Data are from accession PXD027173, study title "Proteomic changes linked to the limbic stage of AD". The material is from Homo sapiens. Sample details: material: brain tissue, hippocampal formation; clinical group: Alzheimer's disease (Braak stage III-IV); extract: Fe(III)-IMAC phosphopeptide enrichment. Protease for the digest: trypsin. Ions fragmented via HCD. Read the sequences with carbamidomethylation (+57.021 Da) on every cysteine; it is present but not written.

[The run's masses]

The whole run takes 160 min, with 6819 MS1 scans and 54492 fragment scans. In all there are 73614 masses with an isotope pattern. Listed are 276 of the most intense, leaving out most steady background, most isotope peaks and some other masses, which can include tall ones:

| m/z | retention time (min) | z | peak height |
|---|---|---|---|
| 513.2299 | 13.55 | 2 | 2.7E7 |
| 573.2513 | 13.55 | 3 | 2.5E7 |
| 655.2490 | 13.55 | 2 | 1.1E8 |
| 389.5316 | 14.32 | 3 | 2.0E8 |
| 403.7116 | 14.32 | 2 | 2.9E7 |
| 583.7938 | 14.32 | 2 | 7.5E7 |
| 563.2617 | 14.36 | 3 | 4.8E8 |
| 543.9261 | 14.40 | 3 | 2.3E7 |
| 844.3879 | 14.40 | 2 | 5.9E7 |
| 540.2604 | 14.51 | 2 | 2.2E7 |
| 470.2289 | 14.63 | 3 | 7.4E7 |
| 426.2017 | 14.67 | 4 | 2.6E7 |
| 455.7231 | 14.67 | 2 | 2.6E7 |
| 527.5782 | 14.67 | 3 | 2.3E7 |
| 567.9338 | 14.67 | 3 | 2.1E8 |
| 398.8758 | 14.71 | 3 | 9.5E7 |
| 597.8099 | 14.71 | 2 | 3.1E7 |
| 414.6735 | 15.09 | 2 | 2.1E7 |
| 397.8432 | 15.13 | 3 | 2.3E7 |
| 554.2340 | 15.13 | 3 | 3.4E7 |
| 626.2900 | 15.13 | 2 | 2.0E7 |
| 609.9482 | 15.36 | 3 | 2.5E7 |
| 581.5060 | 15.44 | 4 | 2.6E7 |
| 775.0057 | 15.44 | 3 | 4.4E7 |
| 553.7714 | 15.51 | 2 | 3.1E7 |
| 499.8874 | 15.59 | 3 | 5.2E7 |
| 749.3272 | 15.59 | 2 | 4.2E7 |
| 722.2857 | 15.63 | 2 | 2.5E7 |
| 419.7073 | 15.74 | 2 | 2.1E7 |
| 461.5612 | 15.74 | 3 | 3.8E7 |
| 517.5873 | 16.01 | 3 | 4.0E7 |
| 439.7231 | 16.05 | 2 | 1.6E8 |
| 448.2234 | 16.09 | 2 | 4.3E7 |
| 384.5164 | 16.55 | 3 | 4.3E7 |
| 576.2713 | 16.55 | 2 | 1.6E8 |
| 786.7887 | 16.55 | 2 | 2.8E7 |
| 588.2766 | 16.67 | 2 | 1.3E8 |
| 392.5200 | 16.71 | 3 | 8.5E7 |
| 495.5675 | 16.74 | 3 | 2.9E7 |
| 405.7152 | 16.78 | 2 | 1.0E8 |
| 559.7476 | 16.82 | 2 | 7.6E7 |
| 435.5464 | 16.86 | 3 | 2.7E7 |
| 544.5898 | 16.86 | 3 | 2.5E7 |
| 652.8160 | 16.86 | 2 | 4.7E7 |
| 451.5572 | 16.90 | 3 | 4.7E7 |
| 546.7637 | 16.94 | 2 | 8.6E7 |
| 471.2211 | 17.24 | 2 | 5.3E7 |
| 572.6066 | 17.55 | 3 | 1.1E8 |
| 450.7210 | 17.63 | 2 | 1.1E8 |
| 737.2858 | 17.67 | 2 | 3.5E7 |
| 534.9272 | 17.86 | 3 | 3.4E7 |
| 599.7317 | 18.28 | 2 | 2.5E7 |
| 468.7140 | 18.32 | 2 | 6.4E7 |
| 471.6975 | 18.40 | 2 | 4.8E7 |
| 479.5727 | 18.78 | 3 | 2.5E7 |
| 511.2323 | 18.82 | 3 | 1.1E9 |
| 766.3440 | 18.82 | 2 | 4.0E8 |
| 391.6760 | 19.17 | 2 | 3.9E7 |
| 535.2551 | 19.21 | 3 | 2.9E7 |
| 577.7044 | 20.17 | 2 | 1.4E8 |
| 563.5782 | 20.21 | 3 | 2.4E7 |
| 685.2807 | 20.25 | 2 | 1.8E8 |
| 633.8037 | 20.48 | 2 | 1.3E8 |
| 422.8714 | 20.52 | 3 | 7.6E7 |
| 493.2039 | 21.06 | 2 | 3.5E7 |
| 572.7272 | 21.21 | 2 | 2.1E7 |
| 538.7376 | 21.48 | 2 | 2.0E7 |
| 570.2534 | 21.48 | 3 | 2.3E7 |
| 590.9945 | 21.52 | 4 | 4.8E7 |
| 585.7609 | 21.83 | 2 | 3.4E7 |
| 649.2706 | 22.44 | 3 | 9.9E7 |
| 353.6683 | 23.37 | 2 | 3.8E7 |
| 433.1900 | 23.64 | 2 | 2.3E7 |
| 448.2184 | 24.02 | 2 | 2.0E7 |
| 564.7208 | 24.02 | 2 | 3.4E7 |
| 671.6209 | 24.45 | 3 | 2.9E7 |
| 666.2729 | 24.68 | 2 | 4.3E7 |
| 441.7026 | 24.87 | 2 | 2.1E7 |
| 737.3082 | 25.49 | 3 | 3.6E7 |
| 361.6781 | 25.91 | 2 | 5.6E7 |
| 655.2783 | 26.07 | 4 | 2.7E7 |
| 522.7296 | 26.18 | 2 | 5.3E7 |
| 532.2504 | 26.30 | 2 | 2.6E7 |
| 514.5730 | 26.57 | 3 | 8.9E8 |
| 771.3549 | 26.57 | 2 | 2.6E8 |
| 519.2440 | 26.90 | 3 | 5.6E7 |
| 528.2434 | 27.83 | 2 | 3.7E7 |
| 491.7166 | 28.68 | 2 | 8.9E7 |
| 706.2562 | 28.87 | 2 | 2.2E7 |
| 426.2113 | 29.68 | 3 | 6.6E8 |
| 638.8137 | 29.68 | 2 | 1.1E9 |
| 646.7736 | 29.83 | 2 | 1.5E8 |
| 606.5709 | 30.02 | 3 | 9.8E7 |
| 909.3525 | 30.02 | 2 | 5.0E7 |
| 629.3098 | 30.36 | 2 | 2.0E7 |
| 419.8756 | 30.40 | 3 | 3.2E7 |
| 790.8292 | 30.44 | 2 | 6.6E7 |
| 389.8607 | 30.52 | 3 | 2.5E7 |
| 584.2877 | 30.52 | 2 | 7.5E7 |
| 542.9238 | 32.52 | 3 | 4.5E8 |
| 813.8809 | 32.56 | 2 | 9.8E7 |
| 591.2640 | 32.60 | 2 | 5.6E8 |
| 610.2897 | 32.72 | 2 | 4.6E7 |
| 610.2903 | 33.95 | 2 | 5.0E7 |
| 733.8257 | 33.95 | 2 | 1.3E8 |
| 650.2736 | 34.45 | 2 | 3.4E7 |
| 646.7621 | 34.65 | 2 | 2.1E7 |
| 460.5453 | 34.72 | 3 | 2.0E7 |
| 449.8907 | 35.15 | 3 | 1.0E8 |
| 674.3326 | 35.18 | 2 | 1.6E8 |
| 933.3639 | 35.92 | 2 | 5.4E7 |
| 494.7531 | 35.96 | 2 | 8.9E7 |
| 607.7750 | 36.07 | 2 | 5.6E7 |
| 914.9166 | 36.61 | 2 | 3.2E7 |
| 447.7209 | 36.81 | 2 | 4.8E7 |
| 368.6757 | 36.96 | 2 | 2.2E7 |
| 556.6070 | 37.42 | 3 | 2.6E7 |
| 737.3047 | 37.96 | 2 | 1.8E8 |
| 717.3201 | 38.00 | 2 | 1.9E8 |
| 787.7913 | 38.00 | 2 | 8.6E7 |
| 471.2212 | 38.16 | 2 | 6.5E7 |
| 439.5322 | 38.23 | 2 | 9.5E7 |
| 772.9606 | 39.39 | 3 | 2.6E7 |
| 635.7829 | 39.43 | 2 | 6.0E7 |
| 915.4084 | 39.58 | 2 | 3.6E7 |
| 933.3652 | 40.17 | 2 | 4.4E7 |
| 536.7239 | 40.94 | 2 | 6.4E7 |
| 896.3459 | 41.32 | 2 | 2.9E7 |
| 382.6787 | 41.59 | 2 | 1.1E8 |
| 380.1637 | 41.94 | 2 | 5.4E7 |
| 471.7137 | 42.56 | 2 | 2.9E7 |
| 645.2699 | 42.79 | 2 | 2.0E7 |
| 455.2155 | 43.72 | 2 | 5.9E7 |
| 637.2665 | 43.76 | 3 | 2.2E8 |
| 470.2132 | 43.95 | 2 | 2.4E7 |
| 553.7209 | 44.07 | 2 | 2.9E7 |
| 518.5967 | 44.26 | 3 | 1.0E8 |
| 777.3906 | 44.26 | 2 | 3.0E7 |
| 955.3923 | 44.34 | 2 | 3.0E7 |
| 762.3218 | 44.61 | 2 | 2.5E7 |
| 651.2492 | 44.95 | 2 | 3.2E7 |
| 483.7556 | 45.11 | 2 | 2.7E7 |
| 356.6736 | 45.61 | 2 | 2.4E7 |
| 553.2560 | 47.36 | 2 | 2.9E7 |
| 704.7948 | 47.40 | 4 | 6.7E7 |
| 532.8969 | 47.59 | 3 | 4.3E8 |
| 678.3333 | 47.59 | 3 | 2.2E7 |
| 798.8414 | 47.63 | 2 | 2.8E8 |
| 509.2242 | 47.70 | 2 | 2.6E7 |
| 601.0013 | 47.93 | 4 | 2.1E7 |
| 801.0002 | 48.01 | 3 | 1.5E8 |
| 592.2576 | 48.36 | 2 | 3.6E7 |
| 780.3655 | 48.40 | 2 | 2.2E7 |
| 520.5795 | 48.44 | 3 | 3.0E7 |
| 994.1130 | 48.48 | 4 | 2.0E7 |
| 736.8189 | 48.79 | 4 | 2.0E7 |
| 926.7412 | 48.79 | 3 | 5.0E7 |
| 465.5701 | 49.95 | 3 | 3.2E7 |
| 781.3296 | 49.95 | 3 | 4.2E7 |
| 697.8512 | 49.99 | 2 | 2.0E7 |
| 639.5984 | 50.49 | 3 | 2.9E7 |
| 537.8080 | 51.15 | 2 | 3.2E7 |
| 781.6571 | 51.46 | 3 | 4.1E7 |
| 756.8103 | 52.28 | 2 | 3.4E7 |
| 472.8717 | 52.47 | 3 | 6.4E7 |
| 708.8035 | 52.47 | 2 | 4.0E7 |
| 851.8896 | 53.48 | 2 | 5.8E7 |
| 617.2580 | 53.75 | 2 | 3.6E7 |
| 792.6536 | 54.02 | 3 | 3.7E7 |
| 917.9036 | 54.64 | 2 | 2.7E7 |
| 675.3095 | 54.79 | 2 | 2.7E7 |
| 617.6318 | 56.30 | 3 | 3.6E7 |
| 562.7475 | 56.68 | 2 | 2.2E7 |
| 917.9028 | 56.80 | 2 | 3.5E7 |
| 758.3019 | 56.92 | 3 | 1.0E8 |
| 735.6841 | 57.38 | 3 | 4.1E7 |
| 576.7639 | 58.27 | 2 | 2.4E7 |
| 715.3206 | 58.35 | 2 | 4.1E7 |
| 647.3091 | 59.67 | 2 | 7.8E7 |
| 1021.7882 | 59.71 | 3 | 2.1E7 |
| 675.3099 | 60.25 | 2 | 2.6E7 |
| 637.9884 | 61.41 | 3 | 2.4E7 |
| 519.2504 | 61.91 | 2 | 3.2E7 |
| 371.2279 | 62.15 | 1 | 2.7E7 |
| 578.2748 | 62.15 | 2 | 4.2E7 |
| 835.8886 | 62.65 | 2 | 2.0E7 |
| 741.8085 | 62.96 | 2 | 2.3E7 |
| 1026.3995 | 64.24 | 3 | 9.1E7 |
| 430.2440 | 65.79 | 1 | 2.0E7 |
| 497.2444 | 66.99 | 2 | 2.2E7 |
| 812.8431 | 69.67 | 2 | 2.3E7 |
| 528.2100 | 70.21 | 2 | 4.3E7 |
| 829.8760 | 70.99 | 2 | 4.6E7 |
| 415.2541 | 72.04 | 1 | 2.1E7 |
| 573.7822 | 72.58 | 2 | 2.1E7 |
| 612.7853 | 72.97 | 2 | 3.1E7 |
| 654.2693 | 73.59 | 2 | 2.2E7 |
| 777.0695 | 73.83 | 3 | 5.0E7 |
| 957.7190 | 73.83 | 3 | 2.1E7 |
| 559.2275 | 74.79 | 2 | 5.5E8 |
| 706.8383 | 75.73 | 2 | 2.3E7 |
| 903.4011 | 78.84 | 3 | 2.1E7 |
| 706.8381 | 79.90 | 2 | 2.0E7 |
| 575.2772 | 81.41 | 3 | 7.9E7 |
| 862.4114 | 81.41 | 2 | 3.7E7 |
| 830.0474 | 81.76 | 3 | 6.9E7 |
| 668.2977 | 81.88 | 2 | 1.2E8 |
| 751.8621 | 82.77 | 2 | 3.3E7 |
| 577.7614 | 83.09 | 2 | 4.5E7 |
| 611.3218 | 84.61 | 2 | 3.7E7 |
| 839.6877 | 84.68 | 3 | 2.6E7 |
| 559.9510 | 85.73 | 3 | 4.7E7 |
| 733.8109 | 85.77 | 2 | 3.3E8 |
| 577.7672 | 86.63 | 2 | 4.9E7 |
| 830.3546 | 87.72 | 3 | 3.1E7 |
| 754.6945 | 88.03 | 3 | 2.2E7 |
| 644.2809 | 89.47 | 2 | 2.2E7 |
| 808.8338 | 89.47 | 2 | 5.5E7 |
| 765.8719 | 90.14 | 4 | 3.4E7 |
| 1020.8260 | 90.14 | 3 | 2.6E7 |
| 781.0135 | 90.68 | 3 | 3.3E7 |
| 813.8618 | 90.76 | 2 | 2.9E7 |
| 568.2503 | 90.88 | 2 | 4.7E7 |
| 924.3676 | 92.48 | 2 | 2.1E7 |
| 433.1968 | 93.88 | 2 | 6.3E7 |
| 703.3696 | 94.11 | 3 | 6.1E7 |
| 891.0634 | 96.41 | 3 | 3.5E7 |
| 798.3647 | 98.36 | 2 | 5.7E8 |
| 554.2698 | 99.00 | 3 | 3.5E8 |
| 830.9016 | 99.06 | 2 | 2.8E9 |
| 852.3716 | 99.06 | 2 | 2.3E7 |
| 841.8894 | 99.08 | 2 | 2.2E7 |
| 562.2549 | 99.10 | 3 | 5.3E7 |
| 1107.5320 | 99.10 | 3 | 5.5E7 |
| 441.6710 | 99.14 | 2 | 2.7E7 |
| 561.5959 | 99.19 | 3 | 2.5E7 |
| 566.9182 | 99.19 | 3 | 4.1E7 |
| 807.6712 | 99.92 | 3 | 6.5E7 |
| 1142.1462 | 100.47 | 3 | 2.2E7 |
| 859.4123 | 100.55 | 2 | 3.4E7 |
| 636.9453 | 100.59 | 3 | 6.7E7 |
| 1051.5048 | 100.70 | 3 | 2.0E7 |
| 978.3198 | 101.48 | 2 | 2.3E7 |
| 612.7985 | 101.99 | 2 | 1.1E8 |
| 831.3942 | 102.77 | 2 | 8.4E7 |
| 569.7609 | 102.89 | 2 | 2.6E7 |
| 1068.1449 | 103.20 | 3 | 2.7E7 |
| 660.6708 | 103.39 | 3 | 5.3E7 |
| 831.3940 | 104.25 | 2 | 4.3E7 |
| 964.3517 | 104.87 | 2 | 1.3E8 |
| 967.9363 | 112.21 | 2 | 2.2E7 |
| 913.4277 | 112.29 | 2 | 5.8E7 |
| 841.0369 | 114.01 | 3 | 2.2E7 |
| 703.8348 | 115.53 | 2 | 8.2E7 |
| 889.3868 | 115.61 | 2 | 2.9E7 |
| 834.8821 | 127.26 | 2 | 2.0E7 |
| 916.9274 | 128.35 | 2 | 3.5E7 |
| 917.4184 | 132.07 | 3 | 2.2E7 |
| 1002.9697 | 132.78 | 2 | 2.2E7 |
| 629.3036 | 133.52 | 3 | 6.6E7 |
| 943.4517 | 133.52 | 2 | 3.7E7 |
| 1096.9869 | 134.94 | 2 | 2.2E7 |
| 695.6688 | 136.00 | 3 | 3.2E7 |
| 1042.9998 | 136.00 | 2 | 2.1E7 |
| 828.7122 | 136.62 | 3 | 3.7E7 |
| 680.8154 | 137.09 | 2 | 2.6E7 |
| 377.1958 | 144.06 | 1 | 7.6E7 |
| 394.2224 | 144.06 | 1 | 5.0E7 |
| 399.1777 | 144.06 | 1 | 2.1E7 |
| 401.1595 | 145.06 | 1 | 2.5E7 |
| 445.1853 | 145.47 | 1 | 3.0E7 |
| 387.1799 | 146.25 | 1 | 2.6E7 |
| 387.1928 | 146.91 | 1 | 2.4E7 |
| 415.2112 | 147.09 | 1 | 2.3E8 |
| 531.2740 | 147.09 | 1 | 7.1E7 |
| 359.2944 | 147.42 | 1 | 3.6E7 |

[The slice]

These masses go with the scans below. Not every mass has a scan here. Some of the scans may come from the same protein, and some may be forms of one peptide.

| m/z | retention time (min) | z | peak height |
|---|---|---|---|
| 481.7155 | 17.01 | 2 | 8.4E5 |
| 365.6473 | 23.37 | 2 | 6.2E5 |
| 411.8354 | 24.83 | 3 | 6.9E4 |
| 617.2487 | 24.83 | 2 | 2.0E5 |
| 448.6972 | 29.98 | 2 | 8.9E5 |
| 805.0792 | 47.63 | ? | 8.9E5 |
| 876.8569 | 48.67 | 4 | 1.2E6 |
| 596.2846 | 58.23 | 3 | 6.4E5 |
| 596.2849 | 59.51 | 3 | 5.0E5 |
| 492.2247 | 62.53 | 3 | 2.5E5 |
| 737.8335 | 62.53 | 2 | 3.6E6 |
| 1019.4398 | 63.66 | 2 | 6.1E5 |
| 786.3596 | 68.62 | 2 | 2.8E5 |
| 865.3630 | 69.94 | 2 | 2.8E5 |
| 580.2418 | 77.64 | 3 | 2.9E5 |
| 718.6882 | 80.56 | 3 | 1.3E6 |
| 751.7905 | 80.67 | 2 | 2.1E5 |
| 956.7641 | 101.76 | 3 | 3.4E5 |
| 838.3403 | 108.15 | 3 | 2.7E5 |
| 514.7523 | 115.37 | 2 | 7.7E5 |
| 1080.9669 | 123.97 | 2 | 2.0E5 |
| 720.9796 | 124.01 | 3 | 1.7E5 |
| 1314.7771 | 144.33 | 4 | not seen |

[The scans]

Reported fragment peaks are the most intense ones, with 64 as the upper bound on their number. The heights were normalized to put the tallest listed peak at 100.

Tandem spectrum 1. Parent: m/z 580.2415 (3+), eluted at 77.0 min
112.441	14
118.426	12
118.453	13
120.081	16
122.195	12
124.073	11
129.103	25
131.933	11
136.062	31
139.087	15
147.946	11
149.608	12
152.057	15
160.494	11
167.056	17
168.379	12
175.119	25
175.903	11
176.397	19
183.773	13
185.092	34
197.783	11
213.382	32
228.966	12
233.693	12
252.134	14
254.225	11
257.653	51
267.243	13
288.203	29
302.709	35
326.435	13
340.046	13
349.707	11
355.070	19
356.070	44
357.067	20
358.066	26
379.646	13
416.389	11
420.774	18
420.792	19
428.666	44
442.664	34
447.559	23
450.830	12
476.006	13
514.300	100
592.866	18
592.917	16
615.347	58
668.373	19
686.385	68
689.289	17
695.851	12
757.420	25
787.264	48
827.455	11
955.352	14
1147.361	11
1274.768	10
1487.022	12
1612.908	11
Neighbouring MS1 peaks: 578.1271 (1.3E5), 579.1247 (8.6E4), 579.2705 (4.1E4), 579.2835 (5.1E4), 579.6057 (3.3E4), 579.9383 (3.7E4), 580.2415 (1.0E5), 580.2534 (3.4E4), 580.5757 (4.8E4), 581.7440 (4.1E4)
Rank 1: SPS[Phospho]PPDGS[Phospho]PAATPEIR - leaning, 80% or S[Phospho]PSPPDGS[Phospho]PAATPEIR - doubtful, 10% or S[Phospho]PS[Phospho]PPDGSPAATPEIR - doubtful, 5%
Too few site-determining ions to place the modification firmly.
Peak labels, assuming the first: y1 (175.119), y2 (288.203), y4 (514.300), y4²⁺ (257.653), y5 (615.347), y6 (686.385), y7 (757.420), b2 (185.092), y6-H2O (668.373), b8-H3PO4 (787.264), b10-H3PO4 (955.352)

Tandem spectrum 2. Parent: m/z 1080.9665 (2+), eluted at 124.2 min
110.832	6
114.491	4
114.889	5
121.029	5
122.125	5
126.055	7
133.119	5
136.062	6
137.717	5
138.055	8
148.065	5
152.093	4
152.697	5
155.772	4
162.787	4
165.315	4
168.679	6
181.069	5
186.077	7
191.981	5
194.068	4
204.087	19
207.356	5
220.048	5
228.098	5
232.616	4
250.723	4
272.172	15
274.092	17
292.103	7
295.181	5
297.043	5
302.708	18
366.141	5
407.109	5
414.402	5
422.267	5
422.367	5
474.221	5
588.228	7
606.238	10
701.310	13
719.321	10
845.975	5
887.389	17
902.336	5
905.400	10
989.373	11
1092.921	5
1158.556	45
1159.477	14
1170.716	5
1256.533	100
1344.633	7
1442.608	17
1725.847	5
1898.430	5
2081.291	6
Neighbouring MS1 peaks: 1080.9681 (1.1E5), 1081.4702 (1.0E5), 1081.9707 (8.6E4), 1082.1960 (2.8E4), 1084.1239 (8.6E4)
Rank 1: SSATSGDIWPGLSAYDNS[Phospho]PR - fairly confident, 90%
Peak labels: y2 (272.172), y7 (902.336), y8 (989.373), y10 (1159.477), y11 (1256.533), y12 (1442.608), b7 (606.238), b8 (719.321), b9 (905.400), y11-H3PO4 (1158.556), y12-H3PO4 (1344.633), b3-H2O (228.098), b7-H2O (588.228), b8-H2O (701.310), b9-H2O (887.389)

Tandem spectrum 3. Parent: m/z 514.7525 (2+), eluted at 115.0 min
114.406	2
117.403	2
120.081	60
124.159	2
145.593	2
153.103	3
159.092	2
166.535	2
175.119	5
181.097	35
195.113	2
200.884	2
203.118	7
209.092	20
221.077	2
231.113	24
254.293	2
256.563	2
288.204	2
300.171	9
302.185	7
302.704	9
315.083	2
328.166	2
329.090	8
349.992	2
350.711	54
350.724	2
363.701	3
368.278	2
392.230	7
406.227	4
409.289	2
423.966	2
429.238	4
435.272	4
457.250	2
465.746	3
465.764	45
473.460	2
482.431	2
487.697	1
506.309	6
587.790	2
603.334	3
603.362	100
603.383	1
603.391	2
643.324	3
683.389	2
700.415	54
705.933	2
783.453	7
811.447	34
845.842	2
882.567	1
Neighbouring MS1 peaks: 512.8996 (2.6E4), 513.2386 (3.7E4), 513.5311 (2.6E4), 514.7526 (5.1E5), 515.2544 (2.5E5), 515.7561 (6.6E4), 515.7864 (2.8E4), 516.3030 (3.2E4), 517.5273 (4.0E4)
Rank 1: FT[Phospho]PPAFIR - confident, 99%
Peak labels: y1 (175.119), y2 (288.204), y3 (435.272), y4 (506.309), y5 (603.362), y5²⁺ (302.185), y6 (700.415), y6²⁺ (350.711), b2 (329.090), y6-NH3 (683.389), y7-H3PO4 (783.453), y7-H3PO4²⁺ (392.230), b2-H3PO4 (231.113), b3-H3PO4 (328.166), b6-H3PO4 (643.324), p-H3PO4²⁺ (465.764), internal PP (195.113), Imm-F (120.081)

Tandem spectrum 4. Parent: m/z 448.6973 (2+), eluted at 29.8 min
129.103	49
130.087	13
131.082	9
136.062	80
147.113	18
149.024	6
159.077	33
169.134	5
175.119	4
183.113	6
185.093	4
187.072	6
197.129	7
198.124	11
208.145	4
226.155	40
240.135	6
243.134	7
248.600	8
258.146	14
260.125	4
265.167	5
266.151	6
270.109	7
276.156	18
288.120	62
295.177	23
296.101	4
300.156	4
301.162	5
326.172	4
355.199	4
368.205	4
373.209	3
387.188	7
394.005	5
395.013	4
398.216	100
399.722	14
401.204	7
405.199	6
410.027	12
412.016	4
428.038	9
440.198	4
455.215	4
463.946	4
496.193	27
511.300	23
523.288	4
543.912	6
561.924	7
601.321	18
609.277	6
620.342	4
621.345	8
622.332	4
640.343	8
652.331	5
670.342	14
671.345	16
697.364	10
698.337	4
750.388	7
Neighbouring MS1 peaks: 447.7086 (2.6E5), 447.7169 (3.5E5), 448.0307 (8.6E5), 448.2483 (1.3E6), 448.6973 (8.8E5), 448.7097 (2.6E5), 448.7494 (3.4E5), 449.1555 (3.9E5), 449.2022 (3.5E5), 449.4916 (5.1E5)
Rank 1: TGELPGS[Phospho]R - confident, 99%
Peak labels: y1 (175.119), y4 (496.193), y4²⁺ (248.600), y5 (609.277), b2 (159.077), b3 (288.120), b4 (401.204), y3-H3PO4 (301.162), y4-H3PO4 (398.216), y5-H3PO4 (511.300), y6-H3PO4 (640.343), y7-H3PO4 (697.364), b3-H2O (270.109), a2 (131.082), a3 (260.125), a4 (373.209), internal GEL (300.156)

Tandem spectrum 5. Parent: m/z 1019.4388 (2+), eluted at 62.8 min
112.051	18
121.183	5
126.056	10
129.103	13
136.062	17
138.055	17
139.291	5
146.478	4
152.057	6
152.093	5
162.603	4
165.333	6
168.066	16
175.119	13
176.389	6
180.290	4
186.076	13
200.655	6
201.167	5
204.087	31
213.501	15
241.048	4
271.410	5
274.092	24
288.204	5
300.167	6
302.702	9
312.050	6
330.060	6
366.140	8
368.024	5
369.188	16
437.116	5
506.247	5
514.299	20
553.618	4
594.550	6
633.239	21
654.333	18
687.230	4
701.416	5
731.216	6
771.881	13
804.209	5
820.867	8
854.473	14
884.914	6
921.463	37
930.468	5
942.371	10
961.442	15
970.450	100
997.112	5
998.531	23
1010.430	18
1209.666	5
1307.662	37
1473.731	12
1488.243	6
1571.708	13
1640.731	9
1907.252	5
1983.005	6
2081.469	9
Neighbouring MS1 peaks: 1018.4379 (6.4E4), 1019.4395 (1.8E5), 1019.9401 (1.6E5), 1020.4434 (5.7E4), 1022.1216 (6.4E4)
Rank 1: GNKS[Phospho]PS[Phospho]PPDGSPAATPEIR - confident, 99%
Peak labels: y1 (175.119), y2 (288.204), y4 (514.299), y8 (854.473), y10 (998.531), y13 (1307.662), y13²⁺ (654.333), y15 (1571.708), b3 (300.167), b6 (731.216), y15-H3PO4 (1473.731), y16-H3PO4 (1640.731), y16-H3PO4²⁺ (820.867), y17-H3PO4²⁺ (884.914), b4-H3PO4 (369.188), b6-H3PO4 (633.239), b9-H3PO4 (942.371), p-H3PO4²⁺ (970.450), p-H2O²⁺ (1010.430)

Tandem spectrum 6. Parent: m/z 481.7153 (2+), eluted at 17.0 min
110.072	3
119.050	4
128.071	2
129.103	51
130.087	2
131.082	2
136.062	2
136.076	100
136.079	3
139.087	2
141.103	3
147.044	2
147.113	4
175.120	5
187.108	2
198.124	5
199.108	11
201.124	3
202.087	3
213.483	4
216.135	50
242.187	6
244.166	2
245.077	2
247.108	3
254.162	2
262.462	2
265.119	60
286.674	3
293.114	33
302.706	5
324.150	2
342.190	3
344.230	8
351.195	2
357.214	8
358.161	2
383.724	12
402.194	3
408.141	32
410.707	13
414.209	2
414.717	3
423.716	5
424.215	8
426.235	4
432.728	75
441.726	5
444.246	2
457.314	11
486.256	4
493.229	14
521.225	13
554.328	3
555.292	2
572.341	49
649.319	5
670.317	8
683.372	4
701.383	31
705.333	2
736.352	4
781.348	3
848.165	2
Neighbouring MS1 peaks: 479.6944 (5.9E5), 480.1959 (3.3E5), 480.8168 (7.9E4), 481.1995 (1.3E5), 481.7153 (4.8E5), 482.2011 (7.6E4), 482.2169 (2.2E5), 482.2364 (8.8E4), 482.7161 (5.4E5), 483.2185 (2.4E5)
Rank 1: YEDIKS[Phospho]K - confident, 99%
Peak labels: y1 (147.113), y4 (555.292), y5 (670.317), b2 (293.114), b3 (408.141), b4 (521.225), b5 (649.319), y1-H2O (129.103), y1-NH3 (130.087), y2-H3PO4 (216.135), y3-H3PO4 (344.230), y4-H3PO4 (457.314), y5-H3PO4 (572.341), y5-H3PO4²⁺ (286.674), y6-H3PO4 (701.383), y6-H2O (781.348), y6-H3PO4²⁺ (351.195), a2 (265.119), a4 (493.229), p-H3PO4²⁺ (432.728), internal IK (242.187), internal ED (245.077), internal DIK (357.214), internal EDI (358.161), internal EDIK (486.256), Imm-Y (136.076)

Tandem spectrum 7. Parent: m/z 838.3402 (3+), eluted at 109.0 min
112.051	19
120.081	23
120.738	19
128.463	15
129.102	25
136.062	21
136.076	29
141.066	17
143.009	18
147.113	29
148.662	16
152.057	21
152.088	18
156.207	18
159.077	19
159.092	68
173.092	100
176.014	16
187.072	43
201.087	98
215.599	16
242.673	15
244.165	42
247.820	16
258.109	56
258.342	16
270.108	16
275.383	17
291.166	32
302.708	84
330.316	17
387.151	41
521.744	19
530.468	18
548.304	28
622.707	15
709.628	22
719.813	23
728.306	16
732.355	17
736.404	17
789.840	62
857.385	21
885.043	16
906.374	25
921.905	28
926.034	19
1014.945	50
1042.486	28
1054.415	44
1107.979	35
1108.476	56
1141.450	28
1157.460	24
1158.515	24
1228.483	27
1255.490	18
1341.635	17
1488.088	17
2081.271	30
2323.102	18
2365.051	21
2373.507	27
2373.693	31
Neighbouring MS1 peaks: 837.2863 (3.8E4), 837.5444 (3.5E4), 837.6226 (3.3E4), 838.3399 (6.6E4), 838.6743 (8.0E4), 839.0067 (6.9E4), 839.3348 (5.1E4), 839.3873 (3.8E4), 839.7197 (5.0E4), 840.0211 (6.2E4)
Rank 1: AEGEWEDQEALDYFS[Phospho]DKESGK - confident, 99%
Peak labels: y1 (147.113), y3 (291.166), y5 (548.304), y10 (1255.490), y15²⁺ (906.374), b2 (201.087), b3 (258.109), b4 (387.151), y1-H2O (129.102), y7-H3PO4 (732.355), y9-H3PO4 (1042.486), y9-H3PO4²⁺ (521.744), y12-H3PO4 (1341.635), y15-H3PO4²⁺ (857.385), y16-H3PO4²⁺ (921.905), y17-H3PO4²⁺ (1014.945), y19-H3PO4²⁺ (1107.979), a2 (173.092), internal EG-CO (159.077), internal EG (187.072), Imm-F (120.081), Imm-Y (136.076), Imm-W (159.092), y19-H3PO4²⁺ isotope (1108.476)

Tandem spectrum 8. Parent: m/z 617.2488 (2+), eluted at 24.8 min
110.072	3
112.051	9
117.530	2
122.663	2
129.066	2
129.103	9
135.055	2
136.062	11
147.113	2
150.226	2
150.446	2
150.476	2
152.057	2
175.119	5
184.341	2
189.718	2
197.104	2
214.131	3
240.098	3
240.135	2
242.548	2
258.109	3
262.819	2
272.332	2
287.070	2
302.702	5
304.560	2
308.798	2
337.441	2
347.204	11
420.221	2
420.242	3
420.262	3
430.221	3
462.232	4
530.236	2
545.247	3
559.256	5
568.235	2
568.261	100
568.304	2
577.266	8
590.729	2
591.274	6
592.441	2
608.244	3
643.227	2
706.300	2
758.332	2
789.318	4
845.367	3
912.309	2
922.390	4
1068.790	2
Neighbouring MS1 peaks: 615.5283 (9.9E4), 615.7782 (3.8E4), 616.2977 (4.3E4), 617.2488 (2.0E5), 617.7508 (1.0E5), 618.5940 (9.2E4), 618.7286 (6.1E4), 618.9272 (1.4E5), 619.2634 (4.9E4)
Rank 1: GRFS[Phospho]DEDATR - confident, 99%
Peak labels: y1 (175.119), y3 (347.204), y4 (462.232), y5 (591.274), y6 (706.300), b2 (214.131), b5 (643.227), y8-H3PO4 (922.390), b2-NH3 (197.104), b4-H3PO4 (430.221), b5-H3PO4 (545.247), b7-H3PO4 (789.318), p-H3PO4²⁺ (568.261), p-H2O²⁺ (608.244)

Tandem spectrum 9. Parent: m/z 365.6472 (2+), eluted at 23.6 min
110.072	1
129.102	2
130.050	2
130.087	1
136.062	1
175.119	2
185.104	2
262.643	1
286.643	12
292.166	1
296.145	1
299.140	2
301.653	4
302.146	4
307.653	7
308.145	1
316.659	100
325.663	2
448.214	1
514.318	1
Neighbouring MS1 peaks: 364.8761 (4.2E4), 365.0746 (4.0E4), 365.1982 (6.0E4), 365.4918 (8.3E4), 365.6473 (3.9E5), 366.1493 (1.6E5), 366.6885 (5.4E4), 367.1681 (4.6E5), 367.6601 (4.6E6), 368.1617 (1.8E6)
Rank 1: no confident match

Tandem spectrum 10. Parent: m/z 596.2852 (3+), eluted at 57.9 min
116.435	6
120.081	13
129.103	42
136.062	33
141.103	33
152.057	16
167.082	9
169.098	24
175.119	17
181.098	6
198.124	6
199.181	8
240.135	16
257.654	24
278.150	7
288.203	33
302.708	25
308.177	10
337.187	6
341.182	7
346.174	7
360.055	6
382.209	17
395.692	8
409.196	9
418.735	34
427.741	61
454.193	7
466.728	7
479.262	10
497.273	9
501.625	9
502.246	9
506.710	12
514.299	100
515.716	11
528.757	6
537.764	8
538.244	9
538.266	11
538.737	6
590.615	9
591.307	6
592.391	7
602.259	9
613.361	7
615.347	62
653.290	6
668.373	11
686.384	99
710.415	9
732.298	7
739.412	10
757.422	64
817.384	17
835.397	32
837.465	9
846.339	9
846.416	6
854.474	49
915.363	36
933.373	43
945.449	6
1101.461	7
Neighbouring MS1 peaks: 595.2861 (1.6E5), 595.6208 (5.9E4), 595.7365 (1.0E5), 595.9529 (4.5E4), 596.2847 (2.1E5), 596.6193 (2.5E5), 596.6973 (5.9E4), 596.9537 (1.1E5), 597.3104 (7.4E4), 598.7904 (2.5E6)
Against scan 5, the neutral mass is about 251.03 Da lighter. Recurring here: scan 5's y1, y2, y4 and y8.
Rank 1: KSPS[Phospho]PPDGSPAATPEIR - tentative, 50% or KS[Phospho]PSPPDGSPAATPEIR - tentative, 50%
Too few site-determining ions to place the modification firmly.
Peak labels, assuming the first: y1 (175.119), y2 (288.203), y4 (514.299), y4²⁺ (257.654), y5 (615.347), y5²⁺ (308.177), y6 (686.384), y7 (757.422), y8 (854.474), y8²⁺ (427.741), b8 (846.339), b9 (933.373), b10²⁺ (515.716), b11 (1101.461), y4-NH3 (497.273), y6-H2O (668.373), y7-H2O (739.412), y8-H2O²⁺ (418.735), b2-H2O (198.124), b4-H3PO4 (382.209), b5-H3PO4 (479.262), b5-H3PO4²⁺ (240.135), b7-H3PO4²⁺ (346.174), b9-H3PO4 (835.397), b9-H2O (915.363), b10-H3PO4²⁺ (466.728), b10-H2O²⁺ (506.710), b11-H3PO4²⁺ (502.246), b12-H3PO4²⁺ (537.764), p-NH3³⁺ (590.615), internal PA-CO (141.103), internal PA (169.098), internal PAAT (341.182), internal PPDGS (454.193)

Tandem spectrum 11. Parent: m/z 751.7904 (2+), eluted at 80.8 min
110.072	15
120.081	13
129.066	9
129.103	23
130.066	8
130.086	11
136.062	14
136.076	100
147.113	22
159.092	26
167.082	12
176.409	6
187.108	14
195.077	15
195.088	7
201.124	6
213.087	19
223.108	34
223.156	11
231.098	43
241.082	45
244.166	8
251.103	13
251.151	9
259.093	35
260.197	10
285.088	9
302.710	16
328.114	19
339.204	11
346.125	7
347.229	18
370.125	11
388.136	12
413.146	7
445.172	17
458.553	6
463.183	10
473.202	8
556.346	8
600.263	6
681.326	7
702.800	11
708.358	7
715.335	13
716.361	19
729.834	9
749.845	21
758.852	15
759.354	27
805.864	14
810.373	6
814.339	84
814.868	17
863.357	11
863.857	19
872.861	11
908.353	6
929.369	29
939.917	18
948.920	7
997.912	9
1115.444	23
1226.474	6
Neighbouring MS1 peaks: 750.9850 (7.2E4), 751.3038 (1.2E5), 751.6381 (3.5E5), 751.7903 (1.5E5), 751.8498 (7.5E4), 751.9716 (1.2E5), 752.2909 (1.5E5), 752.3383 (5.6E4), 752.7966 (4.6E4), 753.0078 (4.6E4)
Rank 1: EEEWDPEYT[Phospho]PK - fairly confident, 85% or EEEWDPEY[Phospho]TPK - doubtful, 15%
Too few site-determining ions to place the modification firmly.
Peak labels, assuming the first: y1 (147.113), y2 (244.166), y6 (814.339), y7 (929.369), y8 (1115.444), b2 (259.093), b3 (388.136), y1-H2O (129.103), y1-NH3 (130.086), y6-H3PO4 (716.361), y9-H2O (1226.474), b2-H2O (241.082), b3-H2O (370.125), a2 (231.098), p-H3PO4²⁺ (702.800), internal DP (213.087), internal EEW (445.172), Imm-Y (136.076), Imm-W (159.092)

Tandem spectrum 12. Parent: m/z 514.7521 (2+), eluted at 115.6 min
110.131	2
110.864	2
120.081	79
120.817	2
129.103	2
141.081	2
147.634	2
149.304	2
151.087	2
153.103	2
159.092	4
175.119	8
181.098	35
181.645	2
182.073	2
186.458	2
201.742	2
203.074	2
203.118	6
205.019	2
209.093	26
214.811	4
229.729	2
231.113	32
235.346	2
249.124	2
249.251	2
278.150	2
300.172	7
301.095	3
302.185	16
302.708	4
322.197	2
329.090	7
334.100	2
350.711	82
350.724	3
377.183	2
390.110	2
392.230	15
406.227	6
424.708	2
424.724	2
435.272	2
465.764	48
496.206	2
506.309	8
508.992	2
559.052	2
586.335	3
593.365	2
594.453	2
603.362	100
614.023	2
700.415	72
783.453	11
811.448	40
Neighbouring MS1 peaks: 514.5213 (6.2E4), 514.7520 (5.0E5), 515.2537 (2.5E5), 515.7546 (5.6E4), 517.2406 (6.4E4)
The same precursor as scan 3. Recurring here: scan 3's b2, y1, y3, y4, y5, y5²⁺, y6 and y6²⁺.
Rank 1: FT[Phospho]PPAFIR - confident, 99%
Peak labels: y1 (175.119), y3 (435.272), y4 (506.309), y5 (603.362), y5²⁺ (302.185), y6 (700.415), y6²⁺ (350.711), b2 (329.090), y5-NH3 (586.335), y7-H3PO4 (783.453), y7-H3PO4²⁺ (392.230), b2-H3PO4 (231.113), a2 (301.095), p-H3PO4²⁺ (465.764), Imm-F (120.081)

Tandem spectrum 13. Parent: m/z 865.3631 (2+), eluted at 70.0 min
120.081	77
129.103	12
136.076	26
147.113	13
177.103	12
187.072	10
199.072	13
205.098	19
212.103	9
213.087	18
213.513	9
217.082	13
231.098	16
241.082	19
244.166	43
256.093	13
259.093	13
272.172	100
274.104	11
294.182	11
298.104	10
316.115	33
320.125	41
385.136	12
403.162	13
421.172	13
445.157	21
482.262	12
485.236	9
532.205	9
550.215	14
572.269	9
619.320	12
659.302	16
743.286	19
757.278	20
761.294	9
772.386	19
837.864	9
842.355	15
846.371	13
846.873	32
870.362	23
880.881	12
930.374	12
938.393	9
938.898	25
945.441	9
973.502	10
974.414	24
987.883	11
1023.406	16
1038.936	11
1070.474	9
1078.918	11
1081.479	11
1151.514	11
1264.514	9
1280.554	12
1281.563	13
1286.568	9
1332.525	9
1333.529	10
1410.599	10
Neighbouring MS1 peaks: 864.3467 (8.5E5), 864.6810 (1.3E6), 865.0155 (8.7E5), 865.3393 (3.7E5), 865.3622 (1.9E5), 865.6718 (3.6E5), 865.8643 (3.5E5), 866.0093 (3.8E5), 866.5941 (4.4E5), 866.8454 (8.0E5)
Rank 1: [Acetyl]-SEGESQTVLSSGS[Phospho]DPK - leaning, 80% or [Acetyl]-SEGESQTVLSS[Phospho]GSDPK - doubtful, 15%
Too few site-determining ions to place the modification firmly.
Peak labels, assuming the first: y1 (147.113), y2 (244.166), y7 (757.278), y8 (870.362), y10 (1070.474), b2 (259.093), b3 (316.115), b4 (445.157), b7 (761.294), y1-H2O (129.103), y5-H3PO4 (485.236), y6-H3PO4 (572.269), y7-H3PO4 (659.302), y8-H3PO4 (772.386), b2-H2O (241.082), b3-H2O (298.104), b7-H2O (743.286), b8-H2O (842.355), a2 (231.098), internal GES-H2O (256.093), internal GES (274.104)

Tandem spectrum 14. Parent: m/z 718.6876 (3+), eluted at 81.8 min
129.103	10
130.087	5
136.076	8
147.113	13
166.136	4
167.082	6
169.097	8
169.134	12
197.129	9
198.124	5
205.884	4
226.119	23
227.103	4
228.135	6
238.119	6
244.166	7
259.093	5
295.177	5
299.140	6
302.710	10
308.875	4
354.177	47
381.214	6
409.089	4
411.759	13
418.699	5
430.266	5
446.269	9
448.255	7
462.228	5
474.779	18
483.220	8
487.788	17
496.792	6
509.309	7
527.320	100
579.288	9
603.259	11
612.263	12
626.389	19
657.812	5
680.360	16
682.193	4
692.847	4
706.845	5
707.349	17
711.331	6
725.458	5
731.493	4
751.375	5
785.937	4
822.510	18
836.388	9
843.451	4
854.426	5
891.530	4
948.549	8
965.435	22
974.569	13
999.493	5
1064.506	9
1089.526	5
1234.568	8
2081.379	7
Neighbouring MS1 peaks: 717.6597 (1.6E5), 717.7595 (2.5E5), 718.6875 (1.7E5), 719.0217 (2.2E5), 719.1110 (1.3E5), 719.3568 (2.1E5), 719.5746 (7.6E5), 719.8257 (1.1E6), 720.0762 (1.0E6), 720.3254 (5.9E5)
Rank 1: PQQPQQEEVTS[Phospho]PVVPPSVK - confident, 98%
Peak labels: y1 (147.113), y4 (430.266), y5 (527.320), y6 (626.389), y7 (725.458), y8 (822.510), y8²⁺ (411.759), b2 (226.119), b3 (354.177), b5 (579.288), b6 (707.349), b7 (836.388), b8 (965.435), b9 (1064.506), y1-H2O (129.103), y1-NH3 (130.087), y5-H2O (509.309), y9-H3PO4 (891.530), y9-H3PO4²⁺ (446.269), y10-H3PO4²⁺ (496.792), b11-H3PO4 (1234.568), a2 (198.124), internal PV-CO (169.134), internal PV (197.129), internal EE (259.093), internal VPPS (381.214), internal PQQE (483.220), internal PQQEE (612.263), internal PQQEEV (711.331)

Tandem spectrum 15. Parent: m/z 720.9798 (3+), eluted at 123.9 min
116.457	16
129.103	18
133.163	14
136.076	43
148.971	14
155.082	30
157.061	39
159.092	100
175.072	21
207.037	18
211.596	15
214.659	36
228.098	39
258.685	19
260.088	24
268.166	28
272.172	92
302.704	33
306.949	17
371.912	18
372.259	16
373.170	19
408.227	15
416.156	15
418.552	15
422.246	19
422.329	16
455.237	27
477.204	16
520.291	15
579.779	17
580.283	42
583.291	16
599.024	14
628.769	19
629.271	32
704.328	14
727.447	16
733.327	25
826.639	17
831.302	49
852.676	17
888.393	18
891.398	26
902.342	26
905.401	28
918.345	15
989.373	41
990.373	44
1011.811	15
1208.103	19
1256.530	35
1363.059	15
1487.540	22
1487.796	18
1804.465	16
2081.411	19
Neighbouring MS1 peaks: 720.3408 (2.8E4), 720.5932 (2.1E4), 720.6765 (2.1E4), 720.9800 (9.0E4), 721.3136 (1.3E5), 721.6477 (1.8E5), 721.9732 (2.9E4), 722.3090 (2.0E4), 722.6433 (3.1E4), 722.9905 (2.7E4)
The same neutral mass as scan 2, in a different charge state and at about the same time. Shared peaks include scan 2's b9, y2, y7, y8 and y11.
Rank 1: SSATSGDIWPGLSAYDNS[Phospho]PR - fairly confident, 90%
Peak labels: y2 (272.172), y6 (831.302), y6²⁺ (416.156), y7 (902.342), y8 (989.373), y11 (1256.530), y11²⁺ (628.769), b2 (175.072), b9 (905.401), y4-H3PO4 (455.237), y6-H3PO4 (733.327), y8-H3PO4 (891.398), y11-H3PO4²⁺ (579.779), b2-H2O (157.061), b3-H2O (228.098), internal PG (155.082), internal SGD (260.088), internal PGL (268.166), internal SGDI (373.170), Imm-Y (136.076), Imm-W (159.092), y8 isotope (990.373)

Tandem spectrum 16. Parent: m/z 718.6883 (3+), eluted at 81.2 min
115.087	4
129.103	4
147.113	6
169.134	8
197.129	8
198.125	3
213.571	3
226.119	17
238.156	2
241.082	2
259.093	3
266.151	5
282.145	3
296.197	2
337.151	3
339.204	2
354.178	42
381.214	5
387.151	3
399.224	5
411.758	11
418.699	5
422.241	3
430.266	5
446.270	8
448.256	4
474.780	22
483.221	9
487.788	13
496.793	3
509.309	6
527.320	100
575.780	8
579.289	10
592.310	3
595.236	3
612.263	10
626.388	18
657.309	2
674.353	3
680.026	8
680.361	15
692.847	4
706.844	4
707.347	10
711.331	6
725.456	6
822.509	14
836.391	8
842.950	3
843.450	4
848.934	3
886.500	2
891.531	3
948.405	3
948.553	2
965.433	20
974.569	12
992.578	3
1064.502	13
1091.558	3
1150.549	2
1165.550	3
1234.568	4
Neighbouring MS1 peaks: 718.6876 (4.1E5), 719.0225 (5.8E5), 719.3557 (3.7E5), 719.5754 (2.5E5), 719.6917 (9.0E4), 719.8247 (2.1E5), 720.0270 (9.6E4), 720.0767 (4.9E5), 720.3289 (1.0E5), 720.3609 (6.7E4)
Same precursor as scan 14. Shared peaks include scan 14's b9, y1, y4, y5, y6, y7, y8 and y8²⁺.
Rank 1: PQQPQQEEVTS[Phospho]PVVPPSVK - confident, 99%
Peak labels: y1 (147.113), y4 (430.266), y5 (527.320), y6 (626.388), y7 (725.456), y8 (822.509), y8²⁺ (411.758), b2 (226.119), b3 (354.178), b5 (579.289), b6 (707.347), b7 (836.391), b8 (965.433), b9 (1064.502), b10 (1165.550), y1-H2O (129.103), y5-H2O (509.309), y9-H3PO4 (891.531), y9-H3PO4²⁺ (446.270), y10-H3PO4 (992.578), y10-H3PO4²⁺ (496.793), b3-NH3 (337.151), b8-NH3 (948.405), b11-H3PO4 (1234.568), a2 (198.125), internal PV-CO (169.134), internal PV (197.129), internal EE-H2O (241.082), internal EE (259.093), internal PPS (282.145), internal PVV (296.197), internal VPPS (381.214), internal QEE (387.151), internal PQQE (483.221), internal PQQEE (612.263), internal PQQEEV (711.331)

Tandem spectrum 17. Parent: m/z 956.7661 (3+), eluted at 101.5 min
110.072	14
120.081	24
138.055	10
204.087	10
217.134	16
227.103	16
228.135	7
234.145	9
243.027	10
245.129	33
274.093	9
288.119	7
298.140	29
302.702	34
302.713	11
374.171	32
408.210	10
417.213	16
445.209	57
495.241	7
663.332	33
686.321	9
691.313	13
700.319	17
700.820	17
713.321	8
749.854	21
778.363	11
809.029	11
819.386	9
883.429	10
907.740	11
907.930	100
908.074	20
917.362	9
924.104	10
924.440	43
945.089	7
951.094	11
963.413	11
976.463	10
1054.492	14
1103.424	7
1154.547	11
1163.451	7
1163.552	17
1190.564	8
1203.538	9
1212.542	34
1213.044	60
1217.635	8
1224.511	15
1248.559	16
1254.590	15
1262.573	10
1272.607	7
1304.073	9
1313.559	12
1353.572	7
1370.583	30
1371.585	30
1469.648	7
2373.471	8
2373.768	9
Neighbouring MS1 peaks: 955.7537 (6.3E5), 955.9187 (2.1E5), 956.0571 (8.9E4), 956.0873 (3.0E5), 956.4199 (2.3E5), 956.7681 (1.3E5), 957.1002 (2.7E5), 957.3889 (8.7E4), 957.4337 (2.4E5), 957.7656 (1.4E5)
Rank 1: FPEAPSCSVSISHVGPIADSS[Phospho]PASSSSK - tentative, 55% or FPEAPSCSVSISHVGPIADS[Phospho]SPASSSSK - doubtful, 35%
Too few site-determining ions to place the modification firmly.
Peak labels, assuming the first: y2 (234.145), y4 (408.210), y5 (495.241), y7 (663.332), y9 (917.362), y11 (1103.424), y13 (1313.559), y14 (1370.583), y15 (1469.648), y24²⁺ (1212.542), y27³⁺ (907.740), b2 (245.129), b3 (374.171), b4 (445.209), b12 (1262.573), b13²⁺ (700.319), b14²⁺ (749.854), b15²⁺ (778.363), b17²⁺ (883.429), b19²⁺ (976.463), y9-H3PO4 (819.386), y14-H3PO4 (1272.607), y24-H3PO4²⁺ (1163.552), y24-H2O²⁺ (1203.538), y26-NH3²⁺ (1304.073), b13-H2O²⁺ (691.313), b21-H3PO4²⁺ (1054.492), a2 (217.134), a4 (417.213), p-H3PO4³⁺ (924.104), p-NH3³⁺ (951.094), internal PE (227.103), internal PEA (298.140), Imm-H (110.072), Imm-F (120.081), b13²⁺ isotope (700.820), y27³⁺ isotope (908.074), y24²⁺ isotope (1213.044), y14 isotope (1371.585)

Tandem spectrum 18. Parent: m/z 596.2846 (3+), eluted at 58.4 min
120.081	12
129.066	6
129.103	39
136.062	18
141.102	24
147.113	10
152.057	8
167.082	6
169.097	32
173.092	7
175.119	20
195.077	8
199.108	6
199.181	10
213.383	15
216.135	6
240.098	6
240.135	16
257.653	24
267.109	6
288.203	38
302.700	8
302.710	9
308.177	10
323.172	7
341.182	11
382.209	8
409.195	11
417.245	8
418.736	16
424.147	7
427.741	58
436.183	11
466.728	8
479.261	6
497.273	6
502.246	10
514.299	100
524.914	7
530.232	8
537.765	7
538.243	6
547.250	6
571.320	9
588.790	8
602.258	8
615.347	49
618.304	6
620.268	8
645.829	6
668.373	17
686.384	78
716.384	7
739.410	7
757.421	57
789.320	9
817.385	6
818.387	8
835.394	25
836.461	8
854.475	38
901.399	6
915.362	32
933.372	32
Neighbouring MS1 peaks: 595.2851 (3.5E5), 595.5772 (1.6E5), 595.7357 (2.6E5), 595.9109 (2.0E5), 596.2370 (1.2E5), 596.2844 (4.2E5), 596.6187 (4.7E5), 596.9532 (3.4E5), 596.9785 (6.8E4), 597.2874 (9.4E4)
Compared with scan 5, the neutral mass is about 251.03 Da lighter. Shared peaks include scan 5's y1, y2, y4 and y8.
Rank 1: KSPS[Phospho]PPDGSPAATPEIR - fairly confident, 95%
Peak labels: y1 (175.119), y2 (288.203), y3 (417.245), y4 (514.299), y4²⁺ (257.653), y5 (615.347), y5²⁺ (308.177), y6 (686.384), y7 (757.421), y8 (854.475), y8²⁺ (427.741), b2 (216.135), b7 (789.320), b9 (933.372), y4-NH3 (497.273), y6-H2O (668.373), y7-H2O (739.410), y8-H2O (836.461), y8-H2O²⁺ (418.736), b2-NH3 (199.108), b4-H3PO4 (382.209), b5-H3PO4 (479.261), b5-H3PO4²⁺ (240.135), b9-H3PO4 (835.394), b9-H2O (915.362), b10-H3PO4²⁺ (466.728), b11-H3PO4²⁺ (502.246), b12-H3PO4²⁺ (537.765), internal PA-CO (141.102), internal PA (169.097), internal AT (173.092), internal PAAT (341.182)

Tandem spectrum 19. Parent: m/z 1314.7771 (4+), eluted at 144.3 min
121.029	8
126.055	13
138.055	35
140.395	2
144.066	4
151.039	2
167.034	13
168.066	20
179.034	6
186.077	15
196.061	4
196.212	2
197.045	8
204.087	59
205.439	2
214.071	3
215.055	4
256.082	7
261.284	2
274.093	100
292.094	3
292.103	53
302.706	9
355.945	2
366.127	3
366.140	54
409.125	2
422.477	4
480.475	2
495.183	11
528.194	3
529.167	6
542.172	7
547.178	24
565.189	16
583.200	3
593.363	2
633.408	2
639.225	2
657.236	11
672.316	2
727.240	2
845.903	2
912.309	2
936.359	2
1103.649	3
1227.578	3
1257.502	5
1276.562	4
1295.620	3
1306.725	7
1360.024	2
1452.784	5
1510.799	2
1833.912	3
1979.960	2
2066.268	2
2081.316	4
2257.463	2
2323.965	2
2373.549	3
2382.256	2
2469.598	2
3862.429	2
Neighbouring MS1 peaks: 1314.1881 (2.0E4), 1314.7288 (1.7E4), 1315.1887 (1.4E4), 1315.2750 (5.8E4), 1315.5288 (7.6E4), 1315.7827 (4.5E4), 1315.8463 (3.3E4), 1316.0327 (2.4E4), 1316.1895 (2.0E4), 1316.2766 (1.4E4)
Rank 1: unassigned

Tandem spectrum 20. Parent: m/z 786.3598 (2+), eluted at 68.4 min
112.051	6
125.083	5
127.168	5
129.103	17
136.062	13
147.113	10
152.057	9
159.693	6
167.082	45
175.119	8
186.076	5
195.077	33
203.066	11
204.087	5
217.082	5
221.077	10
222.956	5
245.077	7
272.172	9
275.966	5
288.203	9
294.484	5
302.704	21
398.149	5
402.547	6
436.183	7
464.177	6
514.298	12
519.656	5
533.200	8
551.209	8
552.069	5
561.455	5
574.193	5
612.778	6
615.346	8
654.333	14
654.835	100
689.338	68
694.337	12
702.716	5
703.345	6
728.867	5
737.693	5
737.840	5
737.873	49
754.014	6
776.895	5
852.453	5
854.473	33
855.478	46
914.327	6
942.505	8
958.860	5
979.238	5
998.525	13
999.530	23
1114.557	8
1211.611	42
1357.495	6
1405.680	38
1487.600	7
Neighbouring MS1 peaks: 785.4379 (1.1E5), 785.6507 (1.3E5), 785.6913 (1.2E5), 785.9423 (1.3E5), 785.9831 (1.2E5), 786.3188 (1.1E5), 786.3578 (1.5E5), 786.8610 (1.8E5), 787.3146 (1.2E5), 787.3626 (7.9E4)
Relative to scan 18, the neutral mass is about 215.13 Da lighter. The peaks in common include scan 18's y1, y2, y4, y5 and y8. Shifted by that mass: that scan's b7 to 574.193 (b5 here).
Rank 1: PS[Phospho]PPDGSPAATPEIR - confident, 99%
Peak labels: y1 (175.119), y2 (288.203), y4 (514.298), y5 (615.346), y8 (854.473), y10 (998.525), y13²⁺ (654.333), b5 (574.193), b2-H3PO4 (167.082)

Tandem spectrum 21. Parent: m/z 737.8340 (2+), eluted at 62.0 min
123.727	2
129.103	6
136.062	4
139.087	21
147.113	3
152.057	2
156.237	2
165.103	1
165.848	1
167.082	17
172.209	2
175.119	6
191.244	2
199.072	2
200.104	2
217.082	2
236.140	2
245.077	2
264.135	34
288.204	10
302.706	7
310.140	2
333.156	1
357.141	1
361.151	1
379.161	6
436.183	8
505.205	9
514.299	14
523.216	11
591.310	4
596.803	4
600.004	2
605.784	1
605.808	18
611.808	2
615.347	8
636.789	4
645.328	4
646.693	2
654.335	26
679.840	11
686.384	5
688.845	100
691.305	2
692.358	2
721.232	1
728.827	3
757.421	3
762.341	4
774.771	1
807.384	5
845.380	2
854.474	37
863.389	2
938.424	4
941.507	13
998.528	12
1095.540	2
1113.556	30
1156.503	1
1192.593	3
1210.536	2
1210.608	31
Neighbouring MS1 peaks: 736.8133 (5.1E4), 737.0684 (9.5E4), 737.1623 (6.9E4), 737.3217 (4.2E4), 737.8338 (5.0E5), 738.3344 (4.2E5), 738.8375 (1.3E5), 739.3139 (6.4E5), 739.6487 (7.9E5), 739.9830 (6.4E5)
Against scan 20, the neutral mass is about 97.05 Da lighter. Recurring here: scan 20's y1, y2, y4, y5, y8, y10 and y13²⁺.
Rank 1: S[Phospho]PPDGSPAATPEIR - confident, 99%
Peak labels: y1 (175.119), y2 (288.204), y4 (514.299), y5 (615.347), y6 (686.384), y7 (757.421), y8 (854.474), y9 (941.507), y10 (998.528), y11 (1113.556), y12 (1210.608), y12²⁺ (605.808), y13²⁺ (654.335), y11-H2O (1095.540), y12-H2O (1192.593), y12-H2O²⁺ (596.803), y13-H2O²⁺ (645.328), b2-H3PO4 (167.082), b3-H3PO4 (264.135), b4-H3PO4 (379.161), b5-H3PO4 (436.183), b6-H3PO4 (523.216), b8-H3PO4 (691.305), b9-H3PO4 (762.341), b10-H3PO4 (863.389), p-H3PO4²⁺ (688.845), p-H2O²⁺ (728.827), internal PPD (310.140), internal PDGS (357.141)

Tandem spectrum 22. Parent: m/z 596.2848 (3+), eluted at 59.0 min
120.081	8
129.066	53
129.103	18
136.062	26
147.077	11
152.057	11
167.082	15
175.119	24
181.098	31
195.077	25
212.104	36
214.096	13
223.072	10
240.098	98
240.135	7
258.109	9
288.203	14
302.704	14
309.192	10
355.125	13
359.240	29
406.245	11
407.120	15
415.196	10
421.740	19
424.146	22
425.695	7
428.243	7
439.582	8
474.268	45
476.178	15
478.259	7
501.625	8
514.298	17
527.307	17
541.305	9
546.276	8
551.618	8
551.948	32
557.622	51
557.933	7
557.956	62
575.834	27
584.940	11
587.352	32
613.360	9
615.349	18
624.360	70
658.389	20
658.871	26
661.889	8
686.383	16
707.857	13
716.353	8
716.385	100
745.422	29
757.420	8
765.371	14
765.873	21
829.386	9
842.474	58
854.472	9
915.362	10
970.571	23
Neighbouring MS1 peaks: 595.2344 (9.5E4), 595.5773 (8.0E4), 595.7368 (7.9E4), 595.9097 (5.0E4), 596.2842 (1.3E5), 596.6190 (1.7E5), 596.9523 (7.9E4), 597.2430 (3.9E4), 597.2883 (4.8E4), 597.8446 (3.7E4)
The same precursor as scan 18. Recurring here: scan 18's y1, y2, y4, y5, y6, y7 and y8.
Rank 1: KSPS[Phospho]PPDGSPAATPEIR - tentative, 50% or KS[Phospho]PSPPDGSPAATPEIR - doubtful, 30% or KSPSPPDGS[Phospho]PAATPEIR - doubtful, 10%
Too few site-determining ions to place the modification firmly.
Peak labels, assuming the first: y1 (175.119), y2 (288.203), y4 (514.298), y5 (615.349), y6 (686.383), y7 (757.420), y8 (854.472), b5-H3PO4²⁺ (240.135), b9-H2O (915.362)

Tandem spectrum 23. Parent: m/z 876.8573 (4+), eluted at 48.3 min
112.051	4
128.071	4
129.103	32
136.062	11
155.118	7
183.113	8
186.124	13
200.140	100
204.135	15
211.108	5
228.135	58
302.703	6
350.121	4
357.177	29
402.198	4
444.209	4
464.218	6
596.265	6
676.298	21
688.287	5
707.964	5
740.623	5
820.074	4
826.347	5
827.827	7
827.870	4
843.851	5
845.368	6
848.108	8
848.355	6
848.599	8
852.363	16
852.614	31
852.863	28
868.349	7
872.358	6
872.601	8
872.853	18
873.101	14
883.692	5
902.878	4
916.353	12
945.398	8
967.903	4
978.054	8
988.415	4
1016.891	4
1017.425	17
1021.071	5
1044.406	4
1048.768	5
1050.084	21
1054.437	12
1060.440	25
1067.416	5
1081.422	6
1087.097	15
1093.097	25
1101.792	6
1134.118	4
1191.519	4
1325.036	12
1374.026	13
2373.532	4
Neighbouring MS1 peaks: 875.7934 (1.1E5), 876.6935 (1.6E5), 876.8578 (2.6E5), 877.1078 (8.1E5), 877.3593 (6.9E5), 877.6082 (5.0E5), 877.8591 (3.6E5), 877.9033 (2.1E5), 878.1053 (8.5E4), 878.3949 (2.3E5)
Rank 1: NLESEGKPEDEGSTEDEGKS[Phospho]DEEEKPDMEGK - fairly confident, 90%
Peak labels: y2 (204.135), y4 (464.218), y6 (676.298), y10 (1191.519), y10²⁺ (596.265), y19³⁺ (740.623), y24²⁺ (1374.026), y24³⁺ (916.353), y26³⁺ (978.054), y27³⁺ (1021.071), y28³⁺ (1050.084), y29³⁺ (1093.097), y29⁴⁺ (820.074), b2 (228.135), b3 (357.177), b4 (444.209), y1-H2O (129.103), y2-H2O (186.124), y12-H3PO4²⁺ (688.287), y15-H3PO4²⁺ (845.368), y16-H3PO4²⁺ (902.878), y24-H3PO4²⁺ (1325.036), b2-NH3 (211.108), a2 (200.140), p-H3PO4⁴⁺ (852.363), p-H2O⁴⁺ (872.358), p-NH3⁴⁺ (872.601), internal SEGK (402.198), p-H3PO4⁴⁺ isotope (852.614), p-H3PO4⁴⁺ 2nd isotope (852.863), p-NH3⁴⁺ isotope (872.853), p-NH3⁴⁺ 2nd isotope (873.101)

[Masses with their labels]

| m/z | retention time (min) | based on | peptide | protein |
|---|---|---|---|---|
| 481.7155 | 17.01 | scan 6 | YEDIKS[Phospho]K | GPM6A |
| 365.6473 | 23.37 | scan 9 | no label | - |
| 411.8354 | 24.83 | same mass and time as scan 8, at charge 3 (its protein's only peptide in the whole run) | GRFS[Phospho]DEDATR | DCLK1 (or a close relative) (rests on one peptide) |
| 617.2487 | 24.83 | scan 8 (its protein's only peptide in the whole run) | GRFS[Phospho]DEDATR | DCLK1 (or a close relative) (rests on one peptide) |
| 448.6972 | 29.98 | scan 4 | TGELPGS[Phospho]R | PHF24 |
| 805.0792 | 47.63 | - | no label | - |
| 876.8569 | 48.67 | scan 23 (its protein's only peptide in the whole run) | NLESEGKPEDEGSTEDEGKS[Phospho]DEEEKPDMEGK | TCEAL5 (rests on one peptide) |
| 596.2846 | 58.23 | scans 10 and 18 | KSPS[Phospho]PPDGSPAATPEIR | BIN1 |
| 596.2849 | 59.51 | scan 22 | KSPS[Phospho]PPDGSPAATPEIR (site uncertain) | BIN1 |
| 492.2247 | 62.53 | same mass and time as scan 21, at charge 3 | S[Phospho]PPDGSPAATPEIR | BIN1 |
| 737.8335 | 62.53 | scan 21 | S[Phospho]PPDGSPAATPEIR | BIN1 |
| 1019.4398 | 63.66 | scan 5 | GNKS[Phospho]PS[Phospho]PPDGSPAATPEIR | BIN1 |
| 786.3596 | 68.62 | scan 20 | PS[Phospho]PPDGSPAATPEIR | BIN1 |
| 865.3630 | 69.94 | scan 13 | [Acetyl]-SEGESQTVLSSGS[Phospho]DPK (site uncertain) | NRBP1 |
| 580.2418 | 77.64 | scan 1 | SPS[Phospho]PPDGS[Phospho]PAATPEIR (site uncertain) | BIN1 |
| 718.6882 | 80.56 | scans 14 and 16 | PQQPQQEEVTS[Phospho]PVVPPSVK | NRBP1 |
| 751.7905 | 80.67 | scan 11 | EEEWDPEYT[Phospho]PK (site uncertain) | BCLAF1 (or a close relative) |
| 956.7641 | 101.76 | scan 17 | FPEAPSCSVSISHVGPIADSS[Phospho]PASSSSK (site uncertain) | PHF24 |
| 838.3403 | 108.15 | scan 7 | AEGEWEDQEALDYFS[Phospho]DKESGK | BCLAF1 |
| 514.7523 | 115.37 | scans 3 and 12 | FT[Phospho]PPAFIR | PHF24 |
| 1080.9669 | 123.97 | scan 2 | SSATSGDIWPGLSAYDNS[Phospho]PR | BCLAF1 |
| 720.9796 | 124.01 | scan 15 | SSATSGDIWPGLSAYDNS[Phospho]PR | BCLAF1 |
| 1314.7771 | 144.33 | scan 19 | no label | - |

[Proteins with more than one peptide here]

- Scans 1, 5, 10, 18, 20, 21 and 22: 5 peptides of Myc box-dependent-interacting protein 1 (BIN1, O00499). These scans cover residues 293-311 of its 593 residues.
- Scans 2, 7, 11 and 15: 3 peptides of Bcl-2-associated transcription factor 1 (BCLAF1, Q9NYF8). These scans cover residues 205-224, 371-391 and 832-842 of its 920 residues. 1 of the peptides could also come from a close relative.
- Scans 3, 4, 12 and 17: 3 peptides of PHD finger protein 24 (PHF24, Q9UPV7). These scans cover residues 37-44, 99-106 and 328-355 of its 400 residues.
- Scans 13, 14 and 16: 2 peptides of Nuclear receptor-binding protein (NRBP1, Q9UHY1). These scans cover residues 2-17 and 412-430 of its 535 residues.